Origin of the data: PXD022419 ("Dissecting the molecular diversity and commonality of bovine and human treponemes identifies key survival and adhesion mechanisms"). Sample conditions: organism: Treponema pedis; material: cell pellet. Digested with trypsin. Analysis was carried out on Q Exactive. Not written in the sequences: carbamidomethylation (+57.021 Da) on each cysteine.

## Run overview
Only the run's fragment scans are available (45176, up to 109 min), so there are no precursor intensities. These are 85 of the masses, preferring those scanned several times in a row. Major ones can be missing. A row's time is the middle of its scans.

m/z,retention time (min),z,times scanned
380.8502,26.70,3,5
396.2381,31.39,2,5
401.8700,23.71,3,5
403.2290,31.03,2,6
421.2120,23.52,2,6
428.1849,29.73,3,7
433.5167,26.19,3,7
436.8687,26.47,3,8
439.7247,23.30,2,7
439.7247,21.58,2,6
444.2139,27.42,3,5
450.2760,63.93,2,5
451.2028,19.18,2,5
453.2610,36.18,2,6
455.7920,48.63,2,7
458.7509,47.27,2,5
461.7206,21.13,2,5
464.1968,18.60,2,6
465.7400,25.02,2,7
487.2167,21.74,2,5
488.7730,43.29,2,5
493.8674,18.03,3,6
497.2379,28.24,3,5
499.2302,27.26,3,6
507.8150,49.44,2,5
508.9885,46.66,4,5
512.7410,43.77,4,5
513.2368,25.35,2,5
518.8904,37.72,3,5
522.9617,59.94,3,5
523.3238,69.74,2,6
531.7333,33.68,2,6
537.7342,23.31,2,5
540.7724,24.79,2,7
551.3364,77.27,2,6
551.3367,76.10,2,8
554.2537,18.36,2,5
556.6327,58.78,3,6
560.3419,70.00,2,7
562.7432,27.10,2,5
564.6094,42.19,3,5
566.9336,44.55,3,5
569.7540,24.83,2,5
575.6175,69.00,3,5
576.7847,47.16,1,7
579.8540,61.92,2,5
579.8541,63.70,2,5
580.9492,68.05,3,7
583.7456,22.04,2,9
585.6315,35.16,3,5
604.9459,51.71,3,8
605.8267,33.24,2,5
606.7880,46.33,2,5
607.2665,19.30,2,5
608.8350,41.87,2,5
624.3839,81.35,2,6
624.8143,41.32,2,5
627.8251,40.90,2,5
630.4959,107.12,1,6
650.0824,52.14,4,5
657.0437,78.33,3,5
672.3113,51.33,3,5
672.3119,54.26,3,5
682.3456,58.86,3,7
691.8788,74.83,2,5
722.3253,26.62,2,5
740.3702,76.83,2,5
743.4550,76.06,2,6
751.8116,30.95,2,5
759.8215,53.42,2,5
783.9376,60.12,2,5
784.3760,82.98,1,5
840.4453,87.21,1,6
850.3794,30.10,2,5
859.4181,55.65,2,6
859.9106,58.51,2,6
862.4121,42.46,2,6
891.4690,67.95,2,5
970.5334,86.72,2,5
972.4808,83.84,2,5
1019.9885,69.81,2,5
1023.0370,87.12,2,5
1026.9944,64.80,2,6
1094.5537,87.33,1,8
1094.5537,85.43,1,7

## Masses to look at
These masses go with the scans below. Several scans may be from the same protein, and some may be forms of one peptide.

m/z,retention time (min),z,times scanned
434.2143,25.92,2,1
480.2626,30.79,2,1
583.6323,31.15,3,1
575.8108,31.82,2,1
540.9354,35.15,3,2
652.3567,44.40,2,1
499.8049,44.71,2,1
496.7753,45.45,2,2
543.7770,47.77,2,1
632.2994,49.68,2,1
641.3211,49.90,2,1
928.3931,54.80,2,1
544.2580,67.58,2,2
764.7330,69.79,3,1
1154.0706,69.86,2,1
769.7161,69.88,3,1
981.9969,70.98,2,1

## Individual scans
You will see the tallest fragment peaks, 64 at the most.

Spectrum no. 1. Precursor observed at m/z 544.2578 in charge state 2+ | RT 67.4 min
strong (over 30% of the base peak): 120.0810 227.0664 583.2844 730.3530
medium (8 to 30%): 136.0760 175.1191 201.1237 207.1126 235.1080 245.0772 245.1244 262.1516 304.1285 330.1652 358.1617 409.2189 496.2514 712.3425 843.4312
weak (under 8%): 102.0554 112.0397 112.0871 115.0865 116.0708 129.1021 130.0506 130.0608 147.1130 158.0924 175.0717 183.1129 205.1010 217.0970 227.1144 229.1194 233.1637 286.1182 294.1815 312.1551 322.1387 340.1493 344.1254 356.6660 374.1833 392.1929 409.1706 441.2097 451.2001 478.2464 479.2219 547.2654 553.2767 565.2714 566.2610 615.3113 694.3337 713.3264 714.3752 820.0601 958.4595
Candidate sequences:
1. (ac)-SDLFSSFSR 0.99
Protein: Cyclic nucleotide-binding protein (TPE_2295, S6A911, Treponema pedis)
Ions assigned:
730.3530: y6
583.2844: y5
120.0810: imm F
227.0664: b2-18
175.1191: y1
201.1237: DL-28 internal
245.1244: y2-17
496.2514: y4
304.1285: FSS-18 internal
358.1617: b3
712.3425: y6-18
207.1126: FS-28 internal
330.1652: a3
245.0772: b2
235.1080: FS internal
409.2189: y3
262.1516: y2
843.4312: y7
392.1929: y3-17
322.1387: FSS internal
565.2714: y5-18
713.3264: y6-17
158.0924: y1-17
217.0970: FS-18 internal
112.0871: imm R-17
566.2610: y5-17
130.0506: b1
229.1194: DL internal
479.2219: y4-17
409.1706: SSFS internal
478.2464: y4-18
958.4595: y8
102.0554: a1
175.0717: SS internal
340.1493: b3-18

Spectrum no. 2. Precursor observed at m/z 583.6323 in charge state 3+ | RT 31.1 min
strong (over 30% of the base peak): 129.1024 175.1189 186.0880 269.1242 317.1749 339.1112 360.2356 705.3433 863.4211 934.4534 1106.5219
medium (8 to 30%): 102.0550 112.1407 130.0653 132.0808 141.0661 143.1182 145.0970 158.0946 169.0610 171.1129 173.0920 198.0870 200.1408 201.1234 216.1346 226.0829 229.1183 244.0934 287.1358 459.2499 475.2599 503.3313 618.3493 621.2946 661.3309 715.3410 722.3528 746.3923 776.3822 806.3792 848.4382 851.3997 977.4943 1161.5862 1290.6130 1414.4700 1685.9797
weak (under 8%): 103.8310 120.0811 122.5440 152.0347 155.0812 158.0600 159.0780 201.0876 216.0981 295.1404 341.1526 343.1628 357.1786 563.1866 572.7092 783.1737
Candidate sequences:
1. WAGISKEETEDSIRK 0.90
Protein: Cyclic nucleotide-binding protein (TPE_2295, S6A911, Treponema pedis)
Ions assigned:
129.1024: y1-18
1106.5219: y9
102.0550: imm E
977.4943: y8
848.4382: y7
200.1408: y3-17^2+
503.3313: y4
746.3923: y13^2+
661.3309: y11^2+
618.3493: y5
715.3410: b13-17^2+
Likely co-fragmented peptide: ANTAVENLASATEDGKR (3+, m/z 582.96): y1 175.1189, b2 186.0880, b3 287.1358, y3 360.2356, y4 475.2599, y7 776.3822, y8 863.4211, y9 934.4534, y11 1161.5862

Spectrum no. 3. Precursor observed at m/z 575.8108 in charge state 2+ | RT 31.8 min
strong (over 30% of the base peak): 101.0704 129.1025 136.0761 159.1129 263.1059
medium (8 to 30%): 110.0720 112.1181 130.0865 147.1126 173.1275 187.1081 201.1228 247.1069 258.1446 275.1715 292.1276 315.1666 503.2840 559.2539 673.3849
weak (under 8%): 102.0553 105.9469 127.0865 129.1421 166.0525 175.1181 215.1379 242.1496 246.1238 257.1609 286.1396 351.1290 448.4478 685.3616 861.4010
Candidate sequences:
1. SVQYVADIQK 0.95
Protein: HAMP domain-containing protein (TPE_0358, S6A7X7, Treponema pedis)
Ions assigned:
159.1129: a2
101.0704: imm Q
136.0761: imm Y
129.1025: y1-18
147.1126: y1
187.1081: b2
275.1715: y2
673.3849: y6
503.2840: y4
315.1666: b3
258.1446: y2-17
130.0865: y1-17
292.1276: QY internal
257.1609: y2-18
242.1496: IQ internal
286.1396: VAD internal

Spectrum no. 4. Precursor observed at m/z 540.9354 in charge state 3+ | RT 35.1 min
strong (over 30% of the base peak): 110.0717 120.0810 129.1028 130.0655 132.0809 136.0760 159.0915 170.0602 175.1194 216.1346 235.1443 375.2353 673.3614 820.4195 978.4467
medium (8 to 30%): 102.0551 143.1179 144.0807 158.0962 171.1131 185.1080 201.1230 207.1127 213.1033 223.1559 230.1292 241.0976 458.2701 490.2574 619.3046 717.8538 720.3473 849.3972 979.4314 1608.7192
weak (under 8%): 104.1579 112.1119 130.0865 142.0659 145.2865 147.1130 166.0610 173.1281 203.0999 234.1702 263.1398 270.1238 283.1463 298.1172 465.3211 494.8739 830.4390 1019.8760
Compared with scan 2, the neutral mass is about 128.09 Da lighter. Moved by the same mass: scan 2's y4 to 375.2353 (y3 here), y5 to 490.2574 (y4 here), y7 to 720.3473 (y6 here), y8 to 849.3972 (y7 here), y9 to 978.4467 (y8 here).
Candidate sequences:
1. WAGISKEETEDSIR 0.99
Protein: Cyclic nucleotide-binding protein (TPE_2295, S6A911, Treponema pedis)
Ions assigned:
159.0915: imm W
978.4467: y8
175.1194: y1
375.2353: y3
720.3473: y6
849.3972: y7
230.1292: a2
490.2574: y4
619.3046: y5
102.0551: imm E
717.8538: y13^2+

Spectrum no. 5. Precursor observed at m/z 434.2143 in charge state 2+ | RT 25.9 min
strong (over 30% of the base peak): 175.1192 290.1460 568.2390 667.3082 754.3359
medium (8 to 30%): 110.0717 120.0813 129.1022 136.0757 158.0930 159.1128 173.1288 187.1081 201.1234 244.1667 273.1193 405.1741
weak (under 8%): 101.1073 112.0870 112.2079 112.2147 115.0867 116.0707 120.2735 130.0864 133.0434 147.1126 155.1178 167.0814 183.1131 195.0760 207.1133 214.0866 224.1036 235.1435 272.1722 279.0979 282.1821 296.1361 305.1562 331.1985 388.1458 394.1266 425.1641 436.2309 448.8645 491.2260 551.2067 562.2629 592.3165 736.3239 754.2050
Candidate sequences:
1. ISVYDDR 0.99
Protein: Cyclic nucleotide-binding protein (TPE_2295, S6A911, Treponema pedis)
Ions assigned:
290.1460: y2
754.3359: y6
175.1192: y1
568.2390: y4
667.3082: y5
173.1288: a2
136.0757: imm Y
159.1128: SV-28 internal
201.1234: b2
158.0930: y1-17
405.1741: y3
187.1081: SV internal
273.1193: y2-17
183.1131: b2-18
551.2067: y4-17
112.0870: imm R-17
388.1458: y3-17
394.1266: YDD internal
736.3239: y6-18
282.1821: b3-18
279.0979: YD internal

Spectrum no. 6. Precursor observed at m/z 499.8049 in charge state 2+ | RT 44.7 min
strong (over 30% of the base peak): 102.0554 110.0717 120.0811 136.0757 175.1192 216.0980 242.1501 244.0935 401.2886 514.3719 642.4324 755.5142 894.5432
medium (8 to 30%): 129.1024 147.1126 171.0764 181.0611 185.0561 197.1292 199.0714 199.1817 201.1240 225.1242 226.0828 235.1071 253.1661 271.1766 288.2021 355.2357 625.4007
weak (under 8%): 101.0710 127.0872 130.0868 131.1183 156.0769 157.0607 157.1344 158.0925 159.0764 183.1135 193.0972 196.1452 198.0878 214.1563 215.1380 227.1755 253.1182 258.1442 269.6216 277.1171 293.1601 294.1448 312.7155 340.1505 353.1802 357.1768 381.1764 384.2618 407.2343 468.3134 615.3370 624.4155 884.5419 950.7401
Candidate sequences:
1. NELQIIIR 0.99
Protein: HAMP domain-containing protein (TPE_0358, S6A7X7, Treponema pedis)
Ions assigned:
755.5142: y6
642.4324: y5
216.0980: a2
175.1192: y1
514.3719: y4
102.0554: imm E
244.0935: b2
242.1501: LQ internal
401.2886: y3
625.4007: y5-17
271.1766: y2-17
355.2357: LQI internal
226.0828: b2-18
288.2021: y2
199.1817: II-28 internal
101.0710: imm Q
357.1768: b3
227.1755: II internal
214.1563: LQ-28 internal
384.2618: y3-17
340.1505: b3-17
158.0925: y1-17

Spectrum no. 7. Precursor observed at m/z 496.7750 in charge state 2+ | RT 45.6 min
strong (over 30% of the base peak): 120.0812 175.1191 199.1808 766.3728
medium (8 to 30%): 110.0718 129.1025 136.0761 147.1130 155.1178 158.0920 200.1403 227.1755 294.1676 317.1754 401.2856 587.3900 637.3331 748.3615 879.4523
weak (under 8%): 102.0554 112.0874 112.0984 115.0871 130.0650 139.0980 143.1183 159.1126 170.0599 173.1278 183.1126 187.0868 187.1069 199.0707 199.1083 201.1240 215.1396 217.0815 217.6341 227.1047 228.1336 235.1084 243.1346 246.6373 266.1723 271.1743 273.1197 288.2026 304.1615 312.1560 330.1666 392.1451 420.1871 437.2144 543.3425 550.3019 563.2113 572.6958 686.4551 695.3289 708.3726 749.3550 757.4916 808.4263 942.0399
Candidate sequences:
1. IIESIFDR 0.99
Protein: HAMP domain-containing protein (TPE_0358, S6A7X7, Treponema pedis)
Ions assigned:
766.3728: y6
175.1191: y1
199.1808: a2
120.0812: imm F
637.3331: y5
748.3615: y6-18
879.4523: y7
158.0920: y1-17
227.1755: b2
201.1240: SI internal
420.1871: y3-17
312.1560: IES-18 internal
437.2144: y3
183.1126: SI-18 internal
217.0815: ES internal
243.1346: IE internal
273.1197: y2-17
199.0707: ES-18 internal
550.3019: y4
215.1396: IE-28 internal
102.0554: imm E
173.1278: SI-28 internal
330.1666: IES internal
112.0874: imm R-17

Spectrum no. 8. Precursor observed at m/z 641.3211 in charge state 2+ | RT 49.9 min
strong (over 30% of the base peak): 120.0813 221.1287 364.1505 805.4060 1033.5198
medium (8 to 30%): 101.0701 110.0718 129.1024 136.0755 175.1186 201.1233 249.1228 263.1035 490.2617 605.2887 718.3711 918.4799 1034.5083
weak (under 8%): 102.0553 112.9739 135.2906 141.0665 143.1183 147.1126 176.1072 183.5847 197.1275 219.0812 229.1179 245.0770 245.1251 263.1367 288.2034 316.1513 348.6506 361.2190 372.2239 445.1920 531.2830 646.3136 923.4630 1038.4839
Candidate sequences:
1. TFDISIDEVSR 0.99
Protein: Cyclic nucleotide-binding protein (TPE_2295, S6A911, Treponema pedis)
Ions assigned:
221.1287: a2
805.4060: y7
1033.5198: y9
120.0813: imm F
364.1505: b3
918.4799: y8
490.2617: y4
249.1228: b2
718.3711: y6
175.1186: y1
605.2887: y5
201.1233: IS internal
263.1035: FD internal
229.1179: DI internal
316.1513: DIS internal
245.1251: y2-17
245.0770: DE internal
361.2190: y3
445.1920: SIDE internal
102.0553: imm E

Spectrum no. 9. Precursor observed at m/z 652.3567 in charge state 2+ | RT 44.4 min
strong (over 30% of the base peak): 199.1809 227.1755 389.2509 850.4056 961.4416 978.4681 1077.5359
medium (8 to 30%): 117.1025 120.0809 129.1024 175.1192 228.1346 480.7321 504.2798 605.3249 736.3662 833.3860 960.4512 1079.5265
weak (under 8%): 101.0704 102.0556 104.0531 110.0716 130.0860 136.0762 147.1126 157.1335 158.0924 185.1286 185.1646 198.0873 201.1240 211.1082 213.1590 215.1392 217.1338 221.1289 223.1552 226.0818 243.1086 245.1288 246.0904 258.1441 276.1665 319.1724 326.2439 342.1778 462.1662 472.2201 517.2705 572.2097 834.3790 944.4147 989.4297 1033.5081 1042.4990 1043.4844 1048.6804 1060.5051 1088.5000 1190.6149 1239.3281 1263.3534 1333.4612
Candidate sequences:
1. IIVQNMTDLTR 0.99
Protein: Cyclic nucleotide-binding protein (TPE_2295, S6A911, Treponema pedis)
Ions assigned:
199.1809: a2
1077.5359: y9
850.4056: y7
227.1755: b2
978.4681: y8
389.2509: y3
961.4416: y8-17
736.3662: y6
605.3249: y5
175.1192: y1
228.1346: VQ internal
504.2798: y4
480.7321: y8-18^2+
833.3860: y7-17
960.4512: y8-18
101.0704: imm Q
342.1778: VQN internal
276.1665: y2
185.1646: IV-28 internal
243.1086: QN internal
1190.6149: y10
158.0924: y1-17
1060.5051: y9-17
462.1662: NMTD internal
246.0904: NM internal
213.1590: IV internal
104.0531: imm M
215.1392: LT internal
326.2439: b3

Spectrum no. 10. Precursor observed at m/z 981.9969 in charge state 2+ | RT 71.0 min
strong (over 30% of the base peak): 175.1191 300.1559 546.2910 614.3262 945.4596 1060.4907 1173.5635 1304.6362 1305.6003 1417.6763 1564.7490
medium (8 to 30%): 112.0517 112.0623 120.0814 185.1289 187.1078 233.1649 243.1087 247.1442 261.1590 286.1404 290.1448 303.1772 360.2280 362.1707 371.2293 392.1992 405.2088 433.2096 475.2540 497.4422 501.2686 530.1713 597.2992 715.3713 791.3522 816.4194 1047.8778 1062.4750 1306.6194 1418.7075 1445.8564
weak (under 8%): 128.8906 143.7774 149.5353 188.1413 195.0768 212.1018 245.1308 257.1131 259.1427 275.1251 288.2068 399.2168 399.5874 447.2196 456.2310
Candidate sequences:
1. IADVFLMLDETTPNIDR 0.99
Protein: Cyclic nucleotide-binding protein (TPE_2295, S6A911, Treponema pedis)
Ions assigned:
300.1559: b3
1060.4907: y9
175.1191: y1
614.3262: y5
945.4596: y8
1304.6362: y11
1173.5635: y10
1417.6763: y12
1564.7490: y13
546.2910: b5
362.1707: DVF internal
261.1590: FL internal
286.1404: ADV internal
816.4194: y7
120.0814: imm F
597.2992: y5-17
233.1649: FL-28 internal
185.1289: b2
247.1442: VF internal
371.2293: a4
433.2096: ADVF internal
360.2280: VFL internal
475.2540: DVFL internal
290.1448: y2
392.1992: FLM internal
715.3713: y6
399.2168: b4
245.1308: LM internal
212.1018: PN internal

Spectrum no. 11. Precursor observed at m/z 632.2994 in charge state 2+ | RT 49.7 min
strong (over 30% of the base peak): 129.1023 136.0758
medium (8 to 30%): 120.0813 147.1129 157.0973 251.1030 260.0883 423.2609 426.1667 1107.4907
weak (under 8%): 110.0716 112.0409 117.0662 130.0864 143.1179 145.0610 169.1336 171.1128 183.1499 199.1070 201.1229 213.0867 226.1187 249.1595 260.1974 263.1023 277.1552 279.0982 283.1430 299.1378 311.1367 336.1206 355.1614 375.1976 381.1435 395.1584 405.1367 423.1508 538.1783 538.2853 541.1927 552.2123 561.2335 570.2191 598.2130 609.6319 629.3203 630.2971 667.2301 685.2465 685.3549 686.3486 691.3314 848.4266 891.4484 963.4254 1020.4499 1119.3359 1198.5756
Candidate sequences:
1. GVSGDYFDYIK 0.99
Protein: HAMP domain-containing protein (TPE_0358, S6A7X7, Treponema pedis)
Ions assigned:
129.1023: a2
136.0758: imm Y
157.0973: b2
426.1667: DYF internal
147.1129: y1
260.0883: SGD internal
120.0813: imm F
423.2609: y3
1107.4907: y9
251.1030: DY-28 internal
145.0610: SG internal
538.2853: y4
685.3549: y5
130.0864: y1-17
260.1974: y2
279.0982: DY internal
283.1430: b4-18
848.4266: y6
117.0662: SG-28 internal
249.1595: YI-28 internal
263.1023: FD internal
541.1927: DYFD internal
311.1367: YF internal
423.1508: SGDY internal
561.2335: b6-18
336.1206: GDY internal
277.1552: YI internal
226.1187: b3-18

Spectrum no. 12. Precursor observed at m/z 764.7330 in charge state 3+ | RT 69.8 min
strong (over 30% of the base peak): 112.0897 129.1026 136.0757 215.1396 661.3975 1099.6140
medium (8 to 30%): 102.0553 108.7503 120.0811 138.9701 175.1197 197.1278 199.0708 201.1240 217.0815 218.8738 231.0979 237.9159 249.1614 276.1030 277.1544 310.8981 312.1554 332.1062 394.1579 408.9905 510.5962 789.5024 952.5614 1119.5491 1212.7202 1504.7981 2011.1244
Candidate sequences:
1. ELSEDITEYLFYKPILYR 0.85
Protein: HAMP domain-containing protein (TPE_0358, S6A7X7, Treponema pedis)
Ions assigned:
215.1396: a2
1099.6140: y8
136.0757: imm Y
661.3975: y5
217.0815: SE internal
120.0811: imm F
952.5614: y7
789.5024: y6
1212.7202: y9
394.1579: TEY internal
1504.7981: y11
102.0553: a1
277.1544: YL internal
175.1197: y1
312.1554: b3-18
332.1062: SED internal
231.0979: TE internal
199.0708: SE-18 internal
201.1240: LS internal
249.1614: YL-28 internal

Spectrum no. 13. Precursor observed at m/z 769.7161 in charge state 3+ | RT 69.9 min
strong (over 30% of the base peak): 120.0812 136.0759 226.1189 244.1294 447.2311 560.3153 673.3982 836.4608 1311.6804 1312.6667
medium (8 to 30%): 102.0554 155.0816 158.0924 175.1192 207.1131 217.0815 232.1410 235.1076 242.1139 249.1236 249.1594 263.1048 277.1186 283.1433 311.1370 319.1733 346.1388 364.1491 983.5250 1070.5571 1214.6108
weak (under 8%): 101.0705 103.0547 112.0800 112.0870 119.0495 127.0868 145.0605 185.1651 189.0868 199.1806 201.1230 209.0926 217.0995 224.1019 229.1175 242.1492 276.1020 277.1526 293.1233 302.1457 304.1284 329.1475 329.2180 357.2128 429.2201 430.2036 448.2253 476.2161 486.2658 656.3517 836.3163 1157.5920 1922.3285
Candidate sequences:
1. GSVIFSEFEPGSSFYLIQSGR 0.99
Protein: Cyclic nucleotide-binding protein (TPE_2295, S6A911, Treponema pedis)
Ions assigned:
120.0812: imm F
560.3153: y5
836.4608: y7
673.3982: y6
447.2311: y4
226.1189: b3-18
136.0759: imm Y
1311.6804: y12
244.1294: b3
319.1733: y3
983.5250: y8
364.1491: FSE internal
175.1192: y1
277.1186: EF internal
102.0554: imm E
311.1370: FY internal
346.1388: FSE-18 internal
158.0924: y1-17
155.0816: PG internal
1070.5571: y9
232.1410: y2
217.0815: SE internal
249.1236: EF-28 internal
1214.6108: y11
207.1131: FS-28 internal
249.1594: YL-28 internal
242.1139: PGS internal
283.1433: FY-28 internal
235.1076: FS internal
429.2201: y4-18
302.1457: y3-17
242.1492: IQ internal
112.0870: imm R-17
1157.5920: y10
430.2036: y4-17
127.0868: PG-28 internal
277.1526: YL internal
329.1475: PGSS internal
224.1019: PGS-18 internal
101.0705: imm Q
189.0868: SE-28 internal
486.2658: b5-18
357.2128: b4
145.0605: b2
329.2180: a4
476.2161: PGSSF internal

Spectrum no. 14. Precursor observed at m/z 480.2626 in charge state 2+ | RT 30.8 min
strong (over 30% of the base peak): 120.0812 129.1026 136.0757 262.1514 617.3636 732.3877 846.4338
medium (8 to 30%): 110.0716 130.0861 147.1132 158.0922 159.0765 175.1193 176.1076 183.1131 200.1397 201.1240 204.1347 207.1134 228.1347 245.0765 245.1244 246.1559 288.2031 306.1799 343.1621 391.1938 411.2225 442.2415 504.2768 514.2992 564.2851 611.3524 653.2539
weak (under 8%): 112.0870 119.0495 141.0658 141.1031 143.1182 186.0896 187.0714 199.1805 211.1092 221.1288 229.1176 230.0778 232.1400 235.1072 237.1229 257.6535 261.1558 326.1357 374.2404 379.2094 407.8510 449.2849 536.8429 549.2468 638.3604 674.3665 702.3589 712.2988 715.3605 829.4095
Candidate sequences:
1. INDLIESR 0.99
Protein: HAMP domain-containing protein (TPE_0358, S6A7X7, Treponema pedis)
Ions assigned:
846.4338: y7
262.1514: y2
732.3877: y6
617.3636: y5
175.1193: y1
504.2768: y4
343.1621: b3
391.1938: y3
158.0922: y1-17
228.1347: b2
245.1244: y2-17
200.1397: a2
829.4095: y7-17
326.1357: b3-17
211.1092: b2-17
715.3605: y6-17
112.0870: imm R-17

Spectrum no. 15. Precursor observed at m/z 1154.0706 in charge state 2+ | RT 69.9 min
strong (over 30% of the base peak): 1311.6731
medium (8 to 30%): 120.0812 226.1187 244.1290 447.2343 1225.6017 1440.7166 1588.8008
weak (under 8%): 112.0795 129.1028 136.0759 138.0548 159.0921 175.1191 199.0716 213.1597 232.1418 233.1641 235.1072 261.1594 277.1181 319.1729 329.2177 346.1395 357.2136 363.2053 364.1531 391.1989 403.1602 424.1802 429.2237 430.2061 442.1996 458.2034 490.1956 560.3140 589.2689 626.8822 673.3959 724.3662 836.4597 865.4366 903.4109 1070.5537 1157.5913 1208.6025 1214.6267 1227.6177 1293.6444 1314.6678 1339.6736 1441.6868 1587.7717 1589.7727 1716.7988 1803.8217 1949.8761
Same neutral mass as scan 13, at another charge and at about the same time. Recurring here: that scan's y4, y5, y6, y7, y9, y10, y11 and y12.
Candidate sequences:
1. GSVIFSEFEPGSSFYLIQSGR 0.99
Protein: Cyclic nucleotide-binding protein (TPE_2295, S6A911, Treponema pedis)
Ions assigned:
1311.6731: y12
226.1187: b3-18
244.1290: b3
447.2343: y4
1440.7166: y13
120.0812: imm F
1587.7717: y14
1803.8217: y16
357.2136: b4
1716.7988: y15
836.4597: y7
277.1181: EF internal
560.3140: y5
175.1191: y1
1293.6444: y12-18
319.1729: y3
364.1531: FSE internal
329.2177: a4
136.0759: imm Y
673.3959: y6
235.1072: FS internal
1070.5537: y9
346.1395: FSE-18 internal
213.1597: VI internal
261.1594: IF internal
1157.5913: y10
1214.6267: y11
430.2061: y4-17
233.1641: IF-28 internal
232.1418: y2
429.2237: y4-18

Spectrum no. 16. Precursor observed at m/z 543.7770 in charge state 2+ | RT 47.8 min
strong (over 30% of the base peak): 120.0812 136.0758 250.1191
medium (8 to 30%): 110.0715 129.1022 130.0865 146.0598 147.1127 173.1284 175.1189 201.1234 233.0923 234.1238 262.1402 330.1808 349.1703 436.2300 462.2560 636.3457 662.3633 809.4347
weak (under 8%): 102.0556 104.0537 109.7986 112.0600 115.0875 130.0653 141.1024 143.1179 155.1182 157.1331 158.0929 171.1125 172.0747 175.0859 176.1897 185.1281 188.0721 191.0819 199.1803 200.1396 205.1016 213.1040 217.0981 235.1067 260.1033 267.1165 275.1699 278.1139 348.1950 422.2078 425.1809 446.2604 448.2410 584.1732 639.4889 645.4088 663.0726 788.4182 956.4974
Candidate sequences:
1. NYFSIISDK 0.99
Protein: HAMP domain-containing protein (TPE_0358, S6A7X7, Treponema pedis)
Ions assigned:
120.0812: imm F
136.0758: imm Y
250.1191: a2
129.1022: y1-18
349.1703: y3
662.3633: y6
201.1234: SI internal
147.1127: y1
130.0865: y1-17
809.4347: y7
462.2560: y4
173.1284: SI-28 internal
262.1402: y2
425.1809: b3
235.1067: FS internal
217.0981: FS-18 internal
278.1139: b2
260.1033: b2-18

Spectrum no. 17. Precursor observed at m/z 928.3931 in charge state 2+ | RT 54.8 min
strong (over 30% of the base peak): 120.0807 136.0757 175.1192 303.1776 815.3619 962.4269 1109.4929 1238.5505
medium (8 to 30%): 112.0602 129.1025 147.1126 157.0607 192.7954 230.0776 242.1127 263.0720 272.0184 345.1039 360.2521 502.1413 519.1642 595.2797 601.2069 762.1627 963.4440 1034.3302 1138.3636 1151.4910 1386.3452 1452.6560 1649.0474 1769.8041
Candidate sequences:
1. SSDDNVEFFGYYEGAR 0.99
Protein: HAMP domain-containing protein (TPE_0358, S6A7X7, Treponema pedis)
Ions assigned:
1109.4929: y9
1238.5505: y10
815.3619: y7
175.1192: y1
962.4269: y8
136.0757: imm Y
303.1776: y3
120.0807: imm F
502.1413: b5-17
595.2797: y5
157.0607: b2-18
345.1039: DDN internal
230.0776: DN internal
519.1642: b5
601.2069: b6-17

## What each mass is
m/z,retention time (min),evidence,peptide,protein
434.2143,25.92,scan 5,ISVYDDR,Cyclic nucleotide-binding protein (S6A911)
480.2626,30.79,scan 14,INDLIESR,HAMP domain-containing protein (S6A7X7)
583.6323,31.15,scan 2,WAGISKEETEDSIRK,Cyclic nucleotide-binding protein (S6A911)
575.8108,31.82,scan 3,SVQYVADIQK,HAMP domain-containing protein (S6A7X7)
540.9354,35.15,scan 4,WAGISKEETEDSIR,Cyclic nucleotide-binding protein (S6A911)
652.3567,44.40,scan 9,IIVQNMTDLTR,Cyclic nucleotide-binding protein (S6A911)
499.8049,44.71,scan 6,NELQIIIR,HAMP domain-containing protein (S6A7X7)
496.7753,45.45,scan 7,IIESIFDR,HAMP domain-containing protein (S6A7X7)
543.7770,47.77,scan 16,NYFSIISDK,HAMP domain-containing protein (S6A7X7)
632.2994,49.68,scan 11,GVSGDYFDYIK,HAMP domain-containing protein (S6A7X7)
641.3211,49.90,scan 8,TFDISIDEVSR,Cyclic nucleotide-binding protein (S6A911)
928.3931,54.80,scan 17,SSDDNVEFFGYYEGAR,HAMP domain-containing protein (S6A7X7)
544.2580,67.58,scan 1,(ac)-SDLFSSFSR,Cyclic nucleotide-binding protein (S6A911)
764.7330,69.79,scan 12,ELSEDITEYLFYKPILYR,HAMP domain-containing protein (S6A7X7)
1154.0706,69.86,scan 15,GSVIFSEFEPGSSFYLIQSGR,Cyclic nucleotide-binding protein (S6A911)
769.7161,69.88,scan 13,GSVIFSEFEPGSSFYLIQSGR,Cyclic nucleotide-binding protein (S6A911)
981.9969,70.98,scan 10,IADVFLMLDETTPNIDR,Cyclic nucleotide-binding protein (S6A911)

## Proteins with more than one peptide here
- Scans 1, 2, 4, 5, 8, 9, 10, 13 and 15: 8 peptides of Cyclic nucleotide-binding protein (TPE_2295, S6A911, Treponema pedis). These scans cover residues 2-10, 18-38, 133-149, 155-180 and 187-204 of its 219 residues.
- Scans 3, 6, 7, 11, 12, 14, 16 and 17: 8 peptides of HAMP domain-containing protein (TPE_0358, S6A7X7, Treponema pedis). These scans cover residues 540-549, 693-701, 1006-1013, 1041-1058, 1204-1230, 1284-1291 and 1425-1432 of its 1544 residues.